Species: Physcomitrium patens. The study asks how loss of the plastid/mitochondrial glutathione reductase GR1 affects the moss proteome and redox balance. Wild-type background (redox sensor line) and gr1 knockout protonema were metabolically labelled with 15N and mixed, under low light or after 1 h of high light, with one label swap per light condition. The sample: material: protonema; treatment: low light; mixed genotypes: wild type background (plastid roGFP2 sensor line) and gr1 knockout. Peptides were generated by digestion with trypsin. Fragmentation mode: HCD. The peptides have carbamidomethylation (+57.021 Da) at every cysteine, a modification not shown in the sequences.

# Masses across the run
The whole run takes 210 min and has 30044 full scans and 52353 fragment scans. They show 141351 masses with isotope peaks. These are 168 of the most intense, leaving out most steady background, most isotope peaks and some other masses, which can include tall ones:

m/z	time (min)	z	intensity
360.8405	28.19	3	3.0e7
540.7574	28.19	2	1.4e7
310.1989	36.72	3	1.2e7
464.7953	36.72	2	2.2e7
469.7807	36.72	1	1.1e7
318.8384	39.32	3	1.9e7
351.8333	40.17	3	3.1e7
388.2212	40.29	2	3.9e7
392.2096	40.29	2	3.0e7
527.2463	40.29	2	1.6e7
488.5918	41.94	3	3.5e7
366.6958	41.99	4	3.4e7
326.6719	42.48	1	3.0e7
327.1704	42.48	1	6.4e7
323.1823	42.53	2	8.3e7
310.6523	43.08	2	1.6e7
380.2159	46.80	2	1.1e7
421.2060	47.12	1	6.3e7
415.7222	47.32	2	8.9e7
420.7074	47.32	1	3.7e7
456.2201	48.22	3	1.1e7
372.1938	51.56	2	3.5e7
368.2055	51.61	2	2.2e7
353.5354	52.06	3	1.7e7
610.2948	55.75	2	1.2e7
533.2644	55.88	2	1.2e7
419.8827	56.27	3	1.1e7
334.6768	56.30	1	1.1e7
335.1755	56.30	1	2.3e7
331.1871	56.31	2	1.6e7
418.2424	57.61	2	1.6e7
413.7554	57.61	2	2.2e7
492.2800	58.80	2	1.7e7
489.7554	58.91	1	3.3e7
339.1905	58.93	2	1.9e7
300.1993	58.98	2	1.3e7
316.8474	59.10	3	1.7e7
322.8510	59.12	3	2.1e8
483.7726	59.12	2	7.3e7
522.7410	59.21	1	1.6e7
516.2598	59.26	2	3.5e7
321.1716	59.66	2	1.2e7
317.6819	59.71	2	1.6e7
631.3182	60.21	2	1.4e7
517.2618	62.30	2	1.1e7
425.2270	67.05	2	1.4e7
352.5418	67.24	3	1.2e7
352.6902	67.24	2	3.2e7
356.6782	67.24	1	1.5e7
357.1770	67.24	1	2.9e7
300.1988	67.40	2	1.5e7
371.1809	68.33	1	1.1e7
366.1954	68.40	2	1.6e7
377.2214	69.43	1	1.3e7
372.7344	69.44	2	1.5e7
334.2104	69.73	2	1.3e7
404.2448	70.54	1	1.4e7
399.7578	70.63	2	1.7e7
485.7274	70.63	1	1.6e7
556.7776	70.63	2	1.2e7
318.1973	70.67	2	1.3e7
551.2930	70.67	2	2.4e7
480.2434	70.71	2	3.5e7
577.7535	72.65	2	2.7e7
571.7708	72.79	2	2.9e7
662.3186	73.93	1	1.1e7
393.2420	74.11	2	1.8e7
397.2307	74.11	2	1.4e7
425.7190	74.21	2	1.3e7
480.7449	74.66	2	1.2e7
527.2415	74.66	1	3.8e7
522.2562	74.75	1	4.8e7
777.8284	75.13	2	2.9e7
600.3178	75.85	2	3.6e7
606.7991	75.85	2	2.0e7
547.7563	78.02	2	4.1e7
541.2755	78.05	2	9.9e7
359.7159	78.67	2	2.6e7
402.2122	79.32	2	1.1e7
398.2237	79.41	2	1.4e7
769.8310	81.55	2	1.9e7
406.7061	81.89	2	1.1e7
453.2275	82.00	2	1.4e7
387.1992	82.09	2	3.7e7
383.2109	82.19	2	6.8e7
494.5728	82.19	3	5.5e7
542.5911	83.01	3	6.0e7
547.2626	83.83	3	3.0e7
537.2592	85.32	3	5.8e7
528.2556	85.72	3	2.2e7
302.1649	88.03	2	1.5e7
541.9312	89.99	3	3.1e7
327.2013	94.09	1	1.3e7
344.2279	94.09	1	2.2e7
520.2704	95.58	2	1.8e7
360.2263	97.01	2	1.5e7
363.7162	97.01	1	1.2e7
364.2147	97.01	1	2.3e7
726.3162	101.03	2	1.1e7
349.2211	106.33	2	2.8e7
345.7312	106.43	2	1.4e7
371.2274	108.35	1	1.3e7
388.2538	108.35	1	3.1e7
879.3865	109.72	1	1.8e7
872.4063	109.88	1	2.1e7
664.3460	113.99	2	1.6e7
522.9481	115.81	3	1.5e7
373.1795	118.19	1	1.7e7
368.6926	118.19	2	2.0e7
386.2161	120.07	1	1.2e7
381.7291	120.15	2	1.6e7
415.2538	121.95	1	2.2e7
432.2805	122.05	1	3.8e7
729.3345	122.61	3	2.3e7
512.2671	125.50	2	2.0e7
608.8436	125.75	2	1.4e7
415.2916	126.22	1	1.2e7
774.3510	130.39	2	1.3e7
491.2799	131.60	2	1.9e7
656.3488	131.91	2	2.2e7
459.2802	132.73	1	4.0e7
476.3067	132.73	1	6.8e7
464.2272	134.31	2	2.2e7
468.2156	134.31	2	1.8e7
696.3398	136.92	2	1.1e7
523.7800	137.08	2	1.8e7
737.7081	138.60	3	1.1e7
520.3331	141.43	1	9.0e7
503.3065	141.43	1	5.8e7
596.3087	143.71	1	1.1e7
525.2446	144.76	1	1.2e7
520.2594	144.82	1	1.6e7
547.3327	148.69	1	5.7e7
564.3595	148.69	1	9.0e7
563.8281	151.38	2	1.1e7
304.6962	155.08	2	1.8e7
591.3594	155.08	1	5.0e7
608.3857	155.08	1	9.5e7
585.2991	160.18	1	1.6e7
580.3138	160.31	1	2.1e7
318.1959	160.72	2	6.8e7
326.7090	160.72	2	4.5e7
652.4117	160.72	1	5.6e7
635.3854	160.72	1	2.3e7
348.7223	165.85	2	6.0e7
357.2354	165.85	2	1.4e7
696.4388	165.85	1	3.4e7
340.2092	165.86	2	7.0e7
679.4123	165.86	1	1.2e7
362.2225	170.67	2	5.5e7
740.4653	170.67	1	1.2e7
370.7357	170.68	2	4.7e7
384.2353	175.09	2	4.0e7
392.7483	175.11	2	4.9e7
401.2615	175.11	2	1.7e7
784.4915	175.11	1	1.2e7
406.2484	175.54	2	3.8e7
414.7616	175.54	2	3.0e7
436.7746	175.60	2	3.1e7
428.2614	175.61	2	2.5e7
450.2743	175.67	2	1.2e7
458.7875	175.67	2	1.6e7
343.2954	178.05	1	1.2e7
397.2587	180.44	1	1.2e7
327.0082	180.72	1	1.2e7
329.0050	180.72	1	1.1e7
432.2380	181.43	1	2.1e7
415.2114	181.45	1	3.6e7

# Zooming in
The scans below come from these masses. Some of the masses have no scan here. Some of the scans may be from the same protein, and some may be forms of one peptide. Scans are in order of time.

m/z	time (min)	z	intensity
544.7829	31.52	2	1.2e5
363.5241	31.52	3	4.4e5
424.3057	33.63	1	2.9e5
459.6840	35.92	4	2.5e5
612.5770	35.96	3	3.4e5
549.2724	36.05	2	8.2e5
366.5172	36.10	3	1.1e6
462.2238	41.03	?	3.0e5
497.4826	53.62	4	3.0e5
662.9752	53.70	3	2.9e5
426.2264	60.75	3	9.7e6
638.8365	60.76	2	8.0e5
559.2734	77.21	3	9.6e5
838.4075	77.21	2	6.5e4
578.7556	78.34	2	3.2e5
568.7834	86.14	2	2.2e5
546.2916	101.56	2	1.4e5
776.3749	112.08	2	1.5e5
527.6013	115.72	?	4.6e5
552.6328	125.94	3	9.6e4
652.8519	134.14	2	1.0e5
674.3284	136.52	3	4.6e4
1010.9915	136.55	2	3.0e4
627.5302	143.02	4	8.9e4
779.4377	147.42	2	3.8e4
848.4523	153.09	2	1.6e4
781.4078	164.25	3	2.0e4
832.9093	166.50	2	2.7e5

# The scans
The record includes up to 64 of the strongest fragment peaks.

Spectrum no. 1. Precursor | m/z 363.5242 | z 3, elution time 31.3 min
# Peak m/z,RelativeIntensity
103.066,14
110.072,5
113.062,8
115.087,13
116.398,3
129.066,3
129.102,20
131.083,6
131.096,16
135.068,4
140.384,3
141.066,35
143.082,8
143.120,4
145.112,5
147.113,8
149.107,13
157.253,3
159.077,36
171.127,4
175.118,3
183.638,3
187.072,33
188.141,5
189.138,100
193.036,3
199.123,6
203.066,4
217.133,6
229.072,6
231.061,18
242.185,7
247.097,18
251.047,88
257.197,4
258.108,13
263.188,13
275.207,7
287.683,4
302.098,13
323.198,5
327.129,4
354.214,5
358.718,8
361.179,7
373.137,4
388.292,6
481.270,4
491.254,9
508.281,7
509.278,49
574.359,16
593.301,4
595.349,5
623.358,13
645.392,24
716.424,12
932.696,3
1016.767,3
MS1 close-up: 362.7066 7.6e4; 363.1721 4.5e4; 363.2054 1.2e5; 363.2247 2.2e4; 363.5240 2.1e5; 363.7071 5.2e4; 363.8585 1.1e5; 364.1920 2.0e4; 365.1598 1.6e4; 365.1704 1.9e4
Top hit: ADDAAAGELKK (0.99)
From: Aminomethyltransferase (LOC112281392, A0A2K1KNH7)
Ion assignments: 147.11: y(1), 275.21: y(2), 388.29: y(3), 574.36: y(5), 287.68: y(5)²⁺, 645.39: y(6), 323.20: y(6)²⁺, 716.42: y(7), 358.72: y(7)²⁺, 187.07: b(2), 302.10: b(3), 373.14: b(4), 129.10: y(1)-H2O, 257.20: y(2)-H2O, 159.08: a(2), 258.11: internal-DAA

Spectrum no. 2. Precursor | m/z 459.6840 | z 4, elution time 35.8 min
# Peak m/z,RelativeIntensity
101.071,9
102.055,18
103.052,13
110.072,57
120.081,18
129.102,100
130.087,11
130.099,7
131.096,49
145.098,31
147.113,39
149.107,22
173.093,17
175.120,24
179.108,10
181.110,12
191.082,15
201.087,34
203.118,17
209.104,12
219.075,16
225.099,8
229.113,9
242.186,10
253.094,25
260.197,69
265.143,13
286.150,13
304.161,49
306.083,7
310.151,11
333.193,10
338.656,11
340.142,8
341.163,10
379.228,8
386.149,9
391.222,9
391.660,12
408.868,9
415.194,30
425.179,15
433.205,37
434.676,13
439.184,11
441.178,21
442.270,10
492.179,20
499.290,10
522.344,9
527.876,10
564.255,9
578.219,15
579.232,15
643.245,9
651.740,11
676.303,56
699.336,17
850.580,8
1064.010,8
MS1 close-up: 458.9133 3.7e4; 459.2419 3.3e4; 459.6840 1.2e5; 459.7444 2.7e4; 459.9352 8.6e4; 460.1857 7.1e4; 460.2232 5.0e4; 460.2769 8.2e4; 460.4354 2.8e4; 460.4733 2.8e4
Top hit: TAHDFESHDDM[+15.9949]TEER (0.99)
From: Photosystem I P700 chlorophyll a apoprotein A2 (psaB, Q8MFA2)
Ion assignments: 175.12: y(1), 304.16: y(2), 433.21: y(3), 173.09: b(2), 310.15: b(3), 425.18: b(4), 578.22: b(10)²⁺, 651.74: b(11)²⁺, 286.15: y(2)-H2O, 415.19: y(3)-H2O, 145.10: a(2), 102.06: imm E, 110.07: imm H, 120.08: imm F

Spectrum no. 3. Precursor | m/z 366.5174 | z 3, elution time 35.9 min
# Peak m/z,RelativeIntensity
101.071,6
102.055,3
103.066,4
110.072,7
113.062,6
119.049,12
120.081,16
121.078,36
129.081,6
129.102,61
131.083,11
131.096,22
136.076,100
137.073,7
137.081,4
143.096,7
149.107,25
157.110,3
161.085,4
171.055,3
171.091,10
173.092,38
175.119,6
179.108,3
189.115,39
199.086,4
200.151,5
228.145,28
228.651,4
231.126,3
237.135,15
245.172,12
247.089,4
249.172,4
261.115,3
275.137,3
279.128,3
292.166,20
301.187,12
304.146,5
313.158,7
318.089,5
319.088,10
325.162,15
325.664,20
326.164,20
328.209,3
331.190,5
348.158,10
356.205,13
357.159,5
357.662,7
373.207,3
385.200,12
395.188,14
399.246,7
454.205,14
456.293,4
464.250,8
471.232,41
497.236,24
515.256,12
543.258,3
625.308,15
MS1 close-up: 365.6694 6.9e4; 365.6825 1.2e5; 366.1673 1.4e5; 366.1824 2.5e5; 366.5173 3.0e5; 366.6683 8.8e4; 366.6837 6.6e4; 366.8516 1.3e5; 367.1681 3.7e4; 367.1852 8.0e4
Top hit: RAQDYYKPG (0.99)
From: Chlorophyll a-b binding protein, chloroplastic (LOC112278439, A0A2K1IB10)
Ion assignments: 173.09: y(2), 301.19: y(3), 464.25: y(4), 228.15: b(2), 356.21: b(3), 471.23: b(4), 454.21: b(4)-NH3, 200.15: a(2), 328.21: a(3), 101.07: imm Q, 136.08: imm Y, 137.08: imm Y 13C

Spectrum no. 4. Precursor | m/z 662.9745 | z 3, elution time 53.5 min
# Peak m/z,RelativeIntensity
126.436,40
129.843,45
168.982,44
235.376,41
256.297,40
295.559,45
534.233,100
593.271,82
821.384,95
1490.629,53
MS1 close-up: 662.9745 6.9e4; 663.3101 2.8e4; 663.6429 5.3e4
Top hit: TGVHHYSGNNVDLGTACGK (0.60)
From: Ribosomal protein eL8/eL30/eS12/Gadd45 domain-containing protein (LOC112282453, A9RK17), if the peptide is right
Ion assignments: 593.27: y(6), 821.38: y(8), 534.23: b(10)²⁺

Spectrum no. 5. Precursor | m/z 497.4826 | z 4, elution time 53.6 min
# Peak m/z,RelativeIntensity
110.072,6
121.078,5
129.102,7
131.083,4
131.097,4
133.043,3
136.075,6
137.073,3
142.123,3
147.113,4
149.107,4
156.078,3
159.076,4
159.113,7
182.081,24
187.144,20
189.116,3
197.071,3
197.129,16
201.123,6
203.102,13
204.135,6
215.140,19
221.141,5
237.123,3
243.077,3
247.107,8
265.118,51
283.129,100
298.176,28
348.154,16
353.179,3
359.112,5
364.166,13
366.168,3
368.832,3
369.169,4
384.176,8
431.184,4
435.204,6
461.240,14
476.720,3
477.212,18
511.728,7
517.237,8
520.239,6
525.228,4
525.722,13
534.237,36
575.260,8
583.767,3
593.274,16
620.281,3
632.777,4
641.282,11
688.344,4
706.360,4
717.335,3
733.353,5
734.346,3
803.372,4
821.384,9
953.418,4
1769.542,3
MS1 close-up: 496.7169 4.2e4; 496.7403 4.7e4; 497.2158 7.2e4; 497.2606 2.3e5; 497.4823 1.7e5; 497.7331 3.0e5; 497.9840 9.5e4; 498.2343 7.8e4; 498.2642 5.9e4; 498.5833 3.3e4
Top hit: TGVHHYSGNNVDLGTACGK (0.99)
From: Ribosomal protein eL8/eL30/eS12/Gadd45 domain-containing protein (LOC112282453, A9RK17)
Ion assignments: 147.11: y(1), 204.14: y(2), 364.17: y(3), 435.20: y(4), 593.27: y(6), 706.36: y(7), 821.38: y(8), 159.08: b(2), 953.42: b(9), 477.21: b(9)²⁺, 534.24: b(10)²⁺, 583.77: b(11)²⁺, 641.28: b(12)²⁺, 129.10: y(1)-H2O, 575.26: y(6)-H2O, 688.34: y(7)-H2O, 803.37: y(8)-H2O, 525.23: b(10)-H2O²⁺, 525.72: b(10)-NH3²⁺, 632.78: b(12)-NH3²⁺, 717.34: b(14)-H2O²⁺, 131.08: a(2), 110.07: imm H, 133.04: imm C(cam), 136.08: imm Y

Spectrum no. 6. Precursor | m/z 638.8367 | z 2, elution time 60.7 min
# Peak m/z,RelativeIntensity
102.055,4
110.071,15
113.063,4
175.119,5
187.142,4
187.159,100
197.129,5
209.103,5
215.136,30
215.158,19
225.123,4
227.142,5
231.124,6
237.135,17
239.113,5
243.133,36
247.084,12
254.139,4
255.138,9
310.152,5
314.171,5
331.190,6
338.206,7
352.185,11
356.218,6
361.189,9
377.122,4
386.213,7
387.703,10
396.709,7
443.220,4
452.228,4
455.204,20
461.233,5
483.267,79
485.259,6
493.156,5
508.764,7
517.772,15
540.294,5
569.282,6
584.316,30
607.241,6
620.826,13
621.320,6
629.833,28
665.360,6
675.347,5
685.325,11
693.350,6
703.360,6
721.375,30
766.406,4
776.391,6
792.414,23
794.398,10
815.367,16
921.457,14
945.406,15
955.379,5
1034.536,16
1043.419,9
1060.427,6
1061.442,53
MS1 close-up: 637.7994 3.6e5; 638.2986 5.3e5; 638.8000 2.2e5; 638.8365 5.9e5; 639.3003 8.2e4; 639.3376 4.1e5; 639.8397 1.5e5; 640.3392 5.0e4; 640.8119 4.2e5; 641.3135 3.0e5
Top hit: EILEAHTPPGGR (0.99)
From: Photosystem I P700 chlorophyll a apoprotein A2 (psaB, Q8MFA2)
Ion assignments: 175.12: y(1), 386.21: y(4), 483.27: y(5), 584.32: y(6), 721.38: y(7), 361.19: y(7)²⁺, 792.41: y(8), 396.71: y(8)²⁺, 921.46: y(9), 461.23: y(9)²⁺, 1034.54: y(10), 517.77: y(10)²⁺, 243.13: b(2), 356.22: b(3), 485.26: b(4), 693.35: b(6), 794.40: b(7), 703.36: y(7)-H2O, 352.19: y(7)-H2O²⁺, 387.70: y(8)-H2O²⁺, 452.23: y(9)-H2O²⁺, 508.76: y(10)-H2O²⁺, 225.12: b(2)-H2O, 338.21: b(3)-H2O, 675.35: b(6)-H2O, 776.39: b(7)-H2O, 102.06: a(1), 215.14: a(2), 665.36: a(6), 766.41: a(7), 629.83: prec-H2O²⁺, 209.10: internal-AH, 239.11: internal-HT, 310.15: internal-AHT, 314.17: internal-LEA, 110.07: imm H

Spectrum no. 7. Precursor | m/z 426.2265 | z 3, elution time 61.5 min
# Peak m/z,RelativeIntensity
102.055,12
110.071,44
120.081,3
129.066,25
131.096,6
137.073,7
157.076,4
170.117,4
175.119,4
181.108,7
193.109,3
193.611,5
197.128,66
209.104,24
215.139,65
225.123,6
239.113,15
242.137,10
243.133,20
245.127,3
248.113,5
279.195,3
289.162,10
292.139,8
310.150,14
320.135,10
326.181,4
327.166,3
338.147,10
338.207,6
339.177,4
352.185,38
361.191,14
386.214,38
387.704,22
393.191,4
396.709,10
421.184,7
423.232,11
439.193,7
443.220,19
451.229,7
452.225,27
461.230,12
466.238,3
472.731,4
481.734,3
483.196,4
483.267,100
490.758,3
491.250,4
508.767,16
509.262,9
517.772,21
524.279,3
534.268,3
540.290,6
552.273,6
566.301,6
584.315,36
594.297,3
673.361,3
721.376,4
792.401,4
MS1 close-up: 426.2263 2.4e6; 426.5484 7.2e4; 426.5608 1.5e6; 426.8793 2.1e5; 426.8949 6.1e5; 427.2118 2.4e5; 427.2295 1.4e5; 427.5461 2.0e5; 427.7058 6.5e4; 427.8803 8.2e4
The same neutral mass as scan 6, at another charge. The peaks in common include scan 6's y(4), y(5), y(6), y(7), y(7)²⁺, y(8)²⁺, y(9)²⁺ and y(10)²⁺.
Top hit: EILEAHTPPGGR (0.99)
From: Photosystem I P700 chlorophyll a apoprotein A2 (psaB, Q8MFA2)
Ion assignments: 175.12: y(1), 289.16: y(3), 386.21: y(4), 193.61: y(4)²⁺, 483.27: y(5), 242.14: y(5)²⁺, 584.32: y(6), 721.38: y(7), 361.19: y(7)²⁺, 396.71: y(8)²⁺, 461.23: y(9)²⁺, 517.77: y(10)²⁺, 243.13: b(2), 466.24: y(5)-NH3, 566.30: y(6)-H2O, 352.19: y(7)-H2O²⁺, 387.70: y(8)-H2O²⁺, 452.23: y(9)-H2O²⁺, 508.77: y(10)-H2O²⁺, 509.26: y(10)-NH3²⁺, 225.12: b(2)-H2O, 338.21: b(3)-H2O, 102.06: a(1), 215.14: a(2), 181.11: internal-AH-CO, 209.10: internal-AH, 239.11: internal-HT, 292.14: internal-AHT-H2O, 310.15: internal-AHT, 320.14: internal-EAH-H2O, 338.15: internal-EAH, 439.19: internal-EAHT, 451.23: internal-LEAH, 110.07: imm H

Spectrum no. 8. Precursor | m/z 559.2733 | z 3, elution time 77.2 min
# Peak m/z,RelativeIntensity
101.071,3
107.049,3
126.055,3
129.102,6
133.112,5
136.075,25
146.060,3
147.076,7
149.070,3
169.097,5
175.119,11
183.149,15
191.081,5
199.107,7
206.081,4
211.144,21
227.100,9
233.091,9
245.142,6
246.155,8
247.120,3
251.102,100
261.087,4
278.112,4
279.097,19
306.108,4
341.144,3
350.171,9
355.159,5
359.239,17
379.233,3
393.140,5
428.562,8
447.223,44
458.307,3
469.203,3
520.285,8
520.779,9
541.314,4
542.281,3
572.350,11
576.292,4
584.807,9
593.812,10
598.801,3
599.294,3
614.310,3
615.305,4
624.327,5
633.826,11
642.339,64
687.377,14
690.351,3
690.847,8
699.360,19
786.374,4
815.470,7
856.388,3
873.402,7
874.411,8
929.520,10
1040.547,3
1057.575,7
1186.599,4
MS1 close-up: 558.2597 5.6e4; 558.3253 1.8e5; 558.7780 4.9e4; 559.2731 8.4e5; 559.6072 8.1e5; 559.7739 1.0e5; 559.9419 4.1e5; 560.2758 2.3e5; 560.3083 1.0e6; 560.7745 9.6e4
Top hit: DYNPEQNKDNVLAR (0.99)
From: Photosystem I P700 chlorophyll a apoprotein A2 (psaB, Q8MFA2)
Ion assignments: 175.12: y(1), 246.16: y(2), 359.24: y(3), 458.31: y(4), 572.35: y(5), 687.38: y(6), 815.47: y(7), 929.52: y(8), 1057.58: y(9), 593.81: y(10)²⁺, 642.34: y(11)²⁺, 428.56: y(11)³⁺, 699.36: y(12)²⁺, 279.10: b(2), 393.14: b(3), 1040.55: y(9)-NH3, 520.29: y(9)-H2O²⁺, 520.78: y(9)-NH3²⁺, 584.81: y(10)-H2O²⁺, 633.83: y(11)-NH3²⁺, 690.35: y(12)-H2O²⁺, 690.85: y(12)-NH3²⁺, 261.09: b(2)-H2O, 251.10: a(2), 199.11: internal-PE-CO, 227.10: internal-PE, 278.11: internal-YN, 341.14: internal-NPE, 355.16: internal-PEQ, 469.20: internal-NPEQ, 101.07: imm Q, 136.08: imm Y

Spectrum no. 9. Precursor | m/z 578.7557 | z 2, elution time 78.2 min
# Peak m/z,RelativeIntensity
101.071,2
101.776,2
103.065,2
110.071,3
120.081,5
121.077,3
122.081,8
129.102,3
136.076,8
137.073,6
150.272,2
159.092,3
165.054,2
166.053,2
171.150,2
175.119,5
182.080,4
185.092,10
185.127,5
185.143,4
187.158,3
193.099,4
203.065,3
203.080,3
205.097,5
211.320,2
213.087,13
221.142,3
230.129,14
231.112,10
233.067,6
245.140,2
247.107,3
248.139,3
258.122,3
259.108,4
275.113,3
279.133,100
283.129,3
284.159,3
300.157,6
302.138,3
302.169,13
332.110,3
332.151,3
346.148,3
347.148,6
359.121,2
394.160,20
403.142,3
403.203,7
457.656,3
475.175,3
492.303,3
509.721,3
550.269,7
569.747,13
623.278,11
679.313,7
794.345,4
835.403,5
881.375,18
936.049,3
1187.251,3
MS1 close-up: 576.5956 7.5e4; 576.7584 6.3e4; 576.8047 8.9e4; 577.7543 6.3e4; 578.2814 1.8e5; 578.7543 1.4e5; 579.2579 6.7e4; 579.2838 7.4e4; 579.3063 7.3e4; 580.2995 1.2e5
Top hit: QFSDEFNNR (0.99)
From: Uncharacterized protein (LOC112279263, A0A7I4DEZ7)
Ion assignments: 175.12: y(1), 403.20: y(3), 550.27: y(4), 679.31: y(5), 794.35: y(6), 881.38: y(7), 258.12: b(2)-H2O, 259.11: b(2)-NH3, 101.07: a(1), 248.14: a(2), 569.75: prec-H2O²⁺, 120.08: imm F

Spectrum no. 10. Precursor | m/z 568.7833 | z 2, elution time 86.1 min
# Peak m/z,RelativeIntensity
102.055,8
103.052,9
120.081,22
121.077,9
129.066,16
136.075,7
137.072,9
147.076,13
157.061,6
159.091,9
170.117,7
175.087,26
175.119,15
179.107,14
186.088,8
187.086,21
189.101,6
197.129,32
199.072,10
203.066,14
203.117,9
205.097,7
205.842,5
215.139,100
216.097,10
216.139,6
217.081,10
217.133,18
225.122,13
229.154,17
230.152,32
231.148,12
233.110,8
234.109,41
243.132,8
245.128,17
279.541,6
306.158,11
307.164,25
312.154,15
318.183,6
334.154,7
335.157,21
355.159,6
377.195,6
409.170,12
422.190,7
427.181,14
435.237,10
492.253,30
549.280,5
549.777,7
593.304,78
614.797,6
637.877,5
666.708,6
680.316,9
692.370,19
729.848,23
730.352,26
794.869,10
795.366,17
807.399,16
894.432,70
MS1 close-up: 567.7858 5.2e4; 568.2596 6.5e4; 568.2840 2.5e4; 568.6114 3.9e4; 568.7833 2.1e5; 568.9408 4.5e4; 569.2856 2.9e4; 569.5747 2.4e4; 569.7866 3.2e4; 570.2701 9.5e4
Top hit: EISDVTGPYR (0.99)
From: RRM domain-containing protein (LOC112287837, A0A7I4A2A4)
Ion assignments: 175.12: y(1), 435.24: y(3), 492.25: y(4), 593.30: y(5), 692.37: y(6), 807.40: y(7), 894.43: y(8), 243.13: b(2), 225.12: b(2)-H2O, 312.15: b(3)-H2O, 427.18: b(4)-H2O, 102.06: a(1), 215.14: a(2), 136.08: imm Y

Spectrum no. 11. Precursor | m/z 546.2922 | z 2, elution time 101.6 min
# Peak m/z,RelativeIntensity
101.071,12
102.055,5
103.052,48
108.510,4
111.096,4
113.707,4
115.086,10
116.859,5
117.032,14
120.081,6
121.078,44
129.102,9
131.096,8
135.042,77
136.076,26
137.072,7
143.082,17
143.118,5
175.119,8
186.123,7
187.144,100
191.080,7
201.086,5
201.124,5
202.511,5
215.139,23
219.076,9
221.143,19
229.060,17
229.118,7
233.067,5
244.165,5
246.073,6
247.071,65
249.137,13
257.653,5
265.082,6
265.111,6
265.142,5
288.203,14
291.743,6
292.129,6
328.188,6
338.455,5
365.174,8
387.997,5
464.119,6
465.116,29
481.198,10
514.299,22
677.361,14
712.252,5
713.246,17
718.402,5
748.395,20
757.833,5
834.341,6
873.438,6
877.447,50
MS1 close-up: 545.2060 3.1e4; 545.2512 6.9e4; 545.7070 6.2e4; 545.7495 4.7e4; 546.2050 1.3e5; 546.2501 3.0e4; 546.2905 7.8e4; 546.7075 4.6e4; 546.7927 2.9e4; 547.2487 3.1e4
Top hit: TIEAYPELR (0.99)
From: Reticulon-like protein (LOC112282407, A0A2K1KJE3)
Ion assignments: 175.12: y(1), 288.20: y(2), 514.30: y(4), 257.65: y(4)²⁺, 677.36: y(5), 748.40: y(6), 877.45: y(7), 215.14: b(2), 249.14: y(4)-NH3²⁺, 187.14: a(2), 102.06: imm E, 136.08: imm Y

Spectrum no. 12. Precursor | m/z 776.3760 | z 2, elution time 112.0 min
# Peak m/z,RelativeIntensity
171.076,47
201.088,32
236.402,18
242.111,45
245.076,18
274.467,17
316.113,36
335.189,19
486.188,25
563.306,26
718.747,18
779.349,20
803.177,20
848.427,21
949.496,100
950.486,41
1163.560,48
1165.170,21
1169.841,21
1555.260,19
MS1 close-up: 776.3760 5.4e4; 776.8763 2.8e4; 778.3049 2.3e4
Top hit: STAEDVTADVDLTSK (0.90)
From: Uncharacterized protein (LOC112279263, A0A7I4DEZ7)
Ion assignments: 335.19: y(3), 563.31: y(5), 848.43: y(8), 949.50: y(9), 1163.56: y(11), 171.08: b(2)-H2O, 242.11: b(3)-H2O, 486.19: b(5)-H2O, 245.08: internal-ED, 316.11: internal-AED

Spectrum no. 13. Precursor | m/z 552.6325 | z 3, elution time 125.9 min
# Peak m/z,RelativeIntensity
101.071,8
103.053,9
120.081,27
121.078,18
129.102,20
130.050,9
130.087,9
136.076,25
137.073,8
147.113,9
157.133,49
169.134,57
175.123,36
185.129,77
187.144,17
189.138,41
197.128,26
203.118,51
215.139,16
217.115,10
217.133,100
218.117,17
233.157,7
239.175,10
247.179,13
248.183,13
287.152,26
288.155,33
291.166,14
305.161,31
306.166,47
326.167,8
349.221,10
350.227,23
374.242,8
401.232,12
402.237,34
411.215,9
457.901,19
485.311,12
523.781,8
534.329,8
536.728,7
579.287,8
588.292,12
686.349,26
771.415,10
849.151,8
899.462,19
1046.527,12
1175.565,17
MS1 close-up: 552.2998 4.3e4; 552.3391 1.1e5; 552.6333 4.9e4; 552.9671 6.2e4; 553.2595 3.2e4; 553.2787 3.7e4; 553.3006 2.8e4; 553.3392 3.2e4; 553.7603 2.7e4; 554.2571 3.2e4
Top hit: ALVPVEFSGEHVVSGK with an M+1 precursor (0.90)
From: Reticulon-like protein (LOC112282407, A0A2K1KJE3)
Ion assignments: 147.11: y(1), 291.17: y(3), 899.46: y(9), 1046.53: y(10), 1175.57: y(11), 588.29: y(11)²⁺, 686.35: y(13)²⁺, 457.90: y(13)³⁺, 185.13: b(2), 129.10: y(1)-H2O, 130.09: y(1)-NH3, 579.29: y(11)-H2O²⁺, 157.13: a(2), 120.08: imm F

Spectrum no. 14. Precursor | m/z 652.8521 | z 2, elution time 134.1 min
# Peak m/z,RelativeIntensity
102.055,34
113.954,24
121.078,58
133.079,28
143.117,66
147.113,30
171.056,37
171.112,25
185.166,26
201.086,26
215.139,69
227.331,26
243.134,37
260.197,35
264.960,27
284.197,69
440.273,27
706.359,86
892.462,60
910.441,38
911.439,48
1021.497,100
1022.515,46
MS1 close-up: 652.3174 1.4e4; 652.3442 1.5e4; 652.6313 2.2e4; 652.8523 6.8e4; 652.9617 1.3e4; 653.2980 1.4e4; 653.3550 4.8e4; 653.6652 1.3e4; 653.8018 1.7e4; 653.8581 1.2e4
Top hit: GLIESVTSEELK (0.99)
From: Tyrosine--tRNA ligase (LOC112279373, A9RBJ1)
Ion assignments: 147.11: y(1), 260.20: y(2), 706.36: y(6), 892.46: y(8), 1021.50: y(9), 171.11: b(2), 284.20: b(3), 143.12: a(2), 215.14: internal-IE-CO, 243.13: internal-IE, 102.06: imm E

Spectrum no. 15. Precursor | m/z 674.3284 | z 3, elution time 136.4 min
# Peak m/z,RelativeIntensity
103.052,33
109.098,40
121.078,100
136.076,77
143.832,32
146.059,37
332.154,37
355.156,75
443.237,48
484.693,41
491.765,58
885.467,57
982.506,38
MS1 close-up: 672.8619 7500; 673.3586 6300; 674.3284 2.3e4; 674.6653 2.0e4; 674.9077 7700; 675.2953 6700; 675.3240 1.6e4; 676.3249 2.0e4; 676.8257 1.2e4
Top hit: MPADYNIYAPPPVTETNK (0.60)
From: L-ascorbate oxidase (LOC112293700, A0A2K1J6I1), if the peptide is right
Ion assignments: 885.47: y(8), 443.24: y(8)²⁺, 982.51: y(9), 491.77: y(9)²⁺, 136.08: imm Y

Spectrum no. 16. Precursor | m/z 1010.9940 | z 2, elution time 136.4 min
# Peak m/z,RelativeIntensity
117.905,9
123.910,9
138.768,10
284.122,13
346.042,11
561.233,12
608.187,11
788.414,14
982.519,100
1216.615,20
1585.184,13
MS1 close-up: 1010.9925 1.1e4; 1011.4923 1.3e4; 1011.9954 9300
Top hit: MPADYNIYAPPPVTETNK (0.60)
From: L-ascorbate oxidase (LOC112293700, A0A2K1J6I1), if the peptide is right
Ion assignments: 788.41: y(7), 982.52: y(9), 1216.62: y(11), 284.12: internal-PAD, 561.23: internal-PADYN

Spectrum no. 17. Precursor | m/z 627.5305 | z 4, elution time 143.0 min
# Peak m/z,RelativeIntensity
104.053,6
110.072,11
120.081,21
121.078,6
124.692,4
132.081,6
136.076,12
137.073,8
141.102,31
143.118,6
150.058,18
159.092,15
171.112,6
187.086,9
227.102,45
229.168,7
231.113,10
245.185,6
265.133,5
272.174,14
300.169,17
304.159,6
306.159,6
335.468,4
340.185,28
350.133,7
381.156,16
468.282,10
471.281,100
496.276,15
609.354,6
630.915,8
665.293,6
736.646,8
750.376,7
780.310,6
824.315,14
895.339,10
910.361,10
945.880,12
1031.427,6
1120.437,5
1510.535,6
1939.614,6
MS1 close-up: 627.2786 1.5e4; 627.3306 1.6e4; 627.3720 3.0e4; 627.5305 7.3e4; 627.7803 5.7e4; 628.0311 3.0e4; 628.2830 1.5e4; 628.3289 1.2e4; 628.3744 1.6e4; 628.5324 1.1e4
Top hit: IWFGIATAHDFESHDDMTEER (0.90)
From: Photosystem I P700 chlorophyll a apoprotein A2 (psaB, Q8MFA2)
Ion assignments: 304.16: y(2), 665.29: y(5), 780.31: y(6), 895.34: y(7), 824.32: y(13)²⁺, 910.36: y(15)²⁺, 945.88: y(16)²⁺, 630.92: y(16)³⁺, 736.65: y(19)³⁺, 300.17: b(2), 272.17: a(2), 104.05: imm M, 110.07: imm H, 120.08: imm F, 159.09: imm W

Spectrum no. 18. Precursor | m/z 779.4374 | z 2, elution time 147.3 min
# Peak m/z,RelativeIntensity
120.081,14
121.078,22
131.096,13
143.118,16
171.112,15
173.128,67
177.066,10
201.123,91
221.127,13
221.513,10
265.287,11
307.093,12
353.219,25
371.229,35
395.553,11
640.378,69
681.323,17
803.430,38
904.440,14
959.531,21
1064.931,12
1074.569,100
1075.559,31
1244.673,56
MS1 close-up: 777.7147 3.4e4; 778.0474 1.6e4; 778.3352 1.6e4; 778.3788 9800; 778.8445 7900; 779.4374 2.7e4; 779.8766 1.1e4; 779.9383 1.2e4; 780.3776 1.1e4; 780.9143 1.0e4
Top hit: TVIGIN[+0.9840]GVYPGPTIR (0.85)
From: L-ascorbate oxidase (LOC112293700, A0A2K1J6I1)
Ion assignments: 640.38: y(6), 959.53: y(9), 1244.67: y(12), 201.12: b(2), 371.23: b(4), 353.22: b(4)-H2O, 173.13: a(2), 143.12: internal-IG-CO, 171.11: internal-IG

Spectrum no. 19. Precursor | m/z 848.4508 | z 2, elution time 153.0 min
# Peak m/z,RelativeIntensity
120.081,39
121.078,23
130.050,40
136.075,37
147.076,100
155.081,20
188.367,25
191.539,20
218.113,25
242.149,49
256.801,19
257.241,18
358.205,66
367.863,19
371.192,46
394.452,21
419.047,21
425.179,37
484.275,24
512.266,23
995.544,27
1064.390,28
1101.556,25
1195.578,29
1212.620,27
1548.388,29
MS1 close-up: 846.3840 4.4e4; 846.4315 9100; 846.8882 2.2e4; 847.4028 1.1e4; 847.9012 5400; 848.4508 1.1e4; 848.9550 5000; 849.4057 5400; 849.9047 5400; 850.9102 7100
Top hit: IGALEPTELAIQQNAQ (0.90)
From: Fructose-bisphosphate aldolase (LOC112292683, A9SQI1)
Ion assignments: 147.08: y(1), 218.11: y(2), 1212.62: y(11), 242.15: b(3), 484.28: b(5), 995.54: b(10), 130.05: y(1)-NH3, 371.19: internal-GALE

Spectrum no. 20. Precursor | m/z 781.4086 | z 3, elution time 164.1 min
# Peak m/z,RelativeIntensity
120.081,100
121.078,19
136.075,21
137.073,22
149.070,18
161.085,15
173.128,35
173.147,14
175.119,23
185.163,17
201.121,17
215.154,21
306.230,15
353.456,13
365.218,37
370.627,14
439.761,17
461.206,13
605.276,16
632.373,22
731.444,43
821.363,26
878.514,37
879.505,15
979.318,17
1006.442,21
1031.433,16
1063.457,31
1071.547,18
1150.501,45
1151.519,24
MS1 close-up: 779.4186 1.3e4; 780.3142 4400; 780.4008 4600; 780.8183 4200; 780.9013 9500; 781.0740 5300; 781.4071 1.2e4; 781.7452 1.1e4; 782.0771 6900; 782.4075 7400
Top hit: TVPPAVPGIVFLSGGQSEEEATR with an M+1 precursor (0.90)
From: Fructose-bisphosphate aldolase (LOC112292683, A9SQI1)
Ion assignments: 175.12: y(1), 821.36: y(7), 1006.44: y(9), 1063.46: y(10), 1150.50: y(11), 201.12: b(2), 173.13: a(2), 365.22: internal-VPPA, 120.08: imm F

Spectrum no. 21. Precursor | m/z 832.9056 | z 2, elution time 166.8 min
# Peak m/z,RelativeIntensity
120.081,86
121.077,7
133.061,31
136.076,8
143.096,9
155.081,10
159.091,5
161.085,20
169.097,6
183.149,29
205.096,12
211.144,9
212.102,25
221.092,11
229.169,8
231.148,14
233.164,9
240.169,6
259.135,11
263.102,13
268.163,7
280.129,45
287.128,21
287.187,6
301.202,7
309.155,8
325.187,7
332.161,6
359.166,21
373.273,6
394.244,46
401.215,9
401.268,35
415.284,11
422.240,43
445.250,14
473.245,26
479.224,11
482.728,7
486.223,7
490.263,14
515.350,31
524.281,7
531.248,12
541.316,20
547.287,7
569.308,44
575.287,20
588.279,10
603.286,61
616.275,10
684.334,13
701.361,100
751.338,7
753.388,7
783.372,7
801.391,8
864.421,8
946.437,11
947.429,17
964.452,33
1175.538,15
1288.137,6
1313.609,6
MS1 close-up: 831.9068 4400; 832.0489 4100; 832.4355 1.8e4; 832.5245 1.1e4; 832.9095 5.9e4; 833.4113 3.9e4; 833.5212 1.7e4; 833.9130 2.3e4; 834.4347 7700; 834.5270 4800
Top hit: FLGGSGNPAYPGGPIFN (0.90)
From: Chlorophyll a-b binding protein, chloroplastic (LOC112278439, A0A2K1IB10)
Ion assignments: 133.06: y(1), 280.13: y(2), 490.26: y(4), 547.29: y(5), 701.36: y(7), 864.42: y(8), 801.39: b(9), 964.45: b(10), 1175.54: b(13), 263.10: y(2)-NH3, 473.25: y(4)-NH3, 684.33: y(7)-NH3, 616.28: b(7)-NH3, 783.37: b(9)-H2O, 946.44: b(10)-H2O, 947.43: b(10)-NH3, 233.16: a(2), 155.08: internal-PG, 169.10: internal-PA, 183.15: internal-PI-CO, 211.14: internal-PI, 212.10: internal-NP, 268.16: internal-GPI, 309.16: internal-PGGP, 325.19: internal-GGPI, 332.16: internal-PAY, 422.24: internal-PGGPI, 569.31: internal-PGGPIF, 120.08: imm F, 136.08: imm Y

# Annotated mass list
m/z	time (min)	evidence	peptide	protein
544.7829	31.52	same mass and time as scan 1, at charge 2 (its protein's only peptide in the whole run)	ADDAAAGELKK	Aminomethyltransferase (A0A2K1KNH7) (rests on one peptide)
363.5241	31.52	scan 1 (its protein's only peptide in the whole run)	ADDAAAGELKK	Aminomethyltransferase (A0A2K1KNH7) (rests on one peptide)
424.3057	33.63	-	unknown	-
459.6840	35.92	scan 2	TAHDFESHDDM[+15.9949]TEER	psaB
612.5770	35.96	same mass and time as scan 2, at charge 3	TAHDFESHDDM[+15.9949]TEER	psaB
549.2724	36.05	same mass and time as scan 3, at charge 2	RAQDYYKPG	Chlorophyll a-b binding protein, chloroplastic (A0A2K1IB10)
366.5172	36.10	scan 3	RAQDYYKPG	Chlorophyll a-b binding protein, chloroplastic (A0A2K1IB10)
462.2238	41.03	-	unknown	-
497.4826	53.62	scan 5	TGVHHYSGNNVDLGTACGK	Ribosomal protein eL8/eL30/eS12/Gadd45 domain-containing protein (A9RK17)
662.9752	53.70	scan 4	TGVHHYSGNNVDLGTACGK (uncertain)	Ribosomal protein eL8/eL30/eS12/Gadd45 domain-containing protein (A9RK17), if the peptide is right
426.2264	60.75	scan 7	EILEAHTPPGGR	psaB
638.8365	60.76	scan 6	EILEAHTPPGGR	psaB
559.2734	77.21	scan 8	DYNPEQNKDNVLAR	psaB
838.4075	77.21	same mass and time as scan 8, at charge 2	DYNPEQNKDNVLAR	psaB
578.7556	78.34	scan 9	QFSDEFNNR	Uncharacterized protein (A0A7I4DEZ7)
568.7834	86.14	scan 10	EISDVTGPYR	RRM domain-containing protein (A0A7I4A2A4)
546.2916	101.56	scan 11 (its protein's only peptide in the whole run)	TIEAYPELR	Reticulon-like protein (A0A2K1KJE3) (rests on one peptide)
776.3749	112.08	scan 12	STAEDVTADVDLTSK	Uncharacterized protein (A0A7I4DEZ7)
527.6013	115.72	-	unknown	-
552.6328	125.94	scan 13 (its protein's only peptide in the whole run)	ALVPVEFSGEHVVSGK with an M+1 precursor	Reticulon-like protein (A0A2K1KJE3) (rests on one peptide)
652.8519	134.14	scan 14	GLIESVTSEELK	Tyrosine--tRNA ligase (A9RBJ1)
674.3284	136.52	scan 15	MPADYNIYAPPPVTETNK (uncertain)	L-ascorbate oxidase (A0A2K1J6I1), if the peptide is right
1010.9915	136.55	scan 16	MPADYNIYAPPPVTETNK (uncertain)	L-ascorbate oxidase (A0A2K1J6I1), if the peptide is right
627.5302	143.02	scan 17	IWFGIATAHDFESHDDMTEER	psaB
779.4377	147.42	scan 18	TVIGIN[+0.9840]GVYPGPTIR	L-ascorbate oxidase (A0A2K1J6I1)
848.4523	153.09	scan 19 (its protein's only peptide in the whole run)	IGALEPTELAIQQNAQ	Fructose-bisphosphate aldolase (A9SQI1) (rests on one peptide)
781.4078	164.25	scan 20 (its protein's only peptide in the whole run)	TVPPAVPGIVFLSGGQSEEEATR with an M+1 precursor	Fructose-bisphosphate aldolase (A9SQI1) (rests on one peptide)
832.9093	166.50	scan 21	FLGGSGNPAYPGGPIFN	Chlorophyll a-b binding protein, chloroplastic (A0A2K1IB10)

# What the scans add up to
- Scans 2, 6, 7, 8 and 17: 4 peptides of Photosystem I P700 chlorophyll a apoprotein A2 (psaB, Q8MFA2). These scans cover residues 21-41, 303-314 and 397-410 of its 734 residues.
- Scans 3 and 21: 2 peptides of Chlorophyll a-b binding protein, chloroplastic (LOC112278439, A0A2K1IB10). These scans cover residues 220-228 and 241-257 of its 323 residues.
- Scans 9 and 12: 2 peptides of Uncharacterized protein (LOC112279263, A0A7I4DEZ7). These scans cover residues 35-49 and 116-124 of its 336 residues.
- Scans 11 and 13: 2 peptides of Reticulon-like protein (LOC112282407, A0A2K1KJE3). These scans cover residues 238-253 and 353-361 of its 576 residues.
- Scans 19 and 20: 2 peptides of Fructose-bisphosphate aldolase (LOC112292683, A9SQI1). These scans cover residues 149-164 and 254-276 of its 356 residues.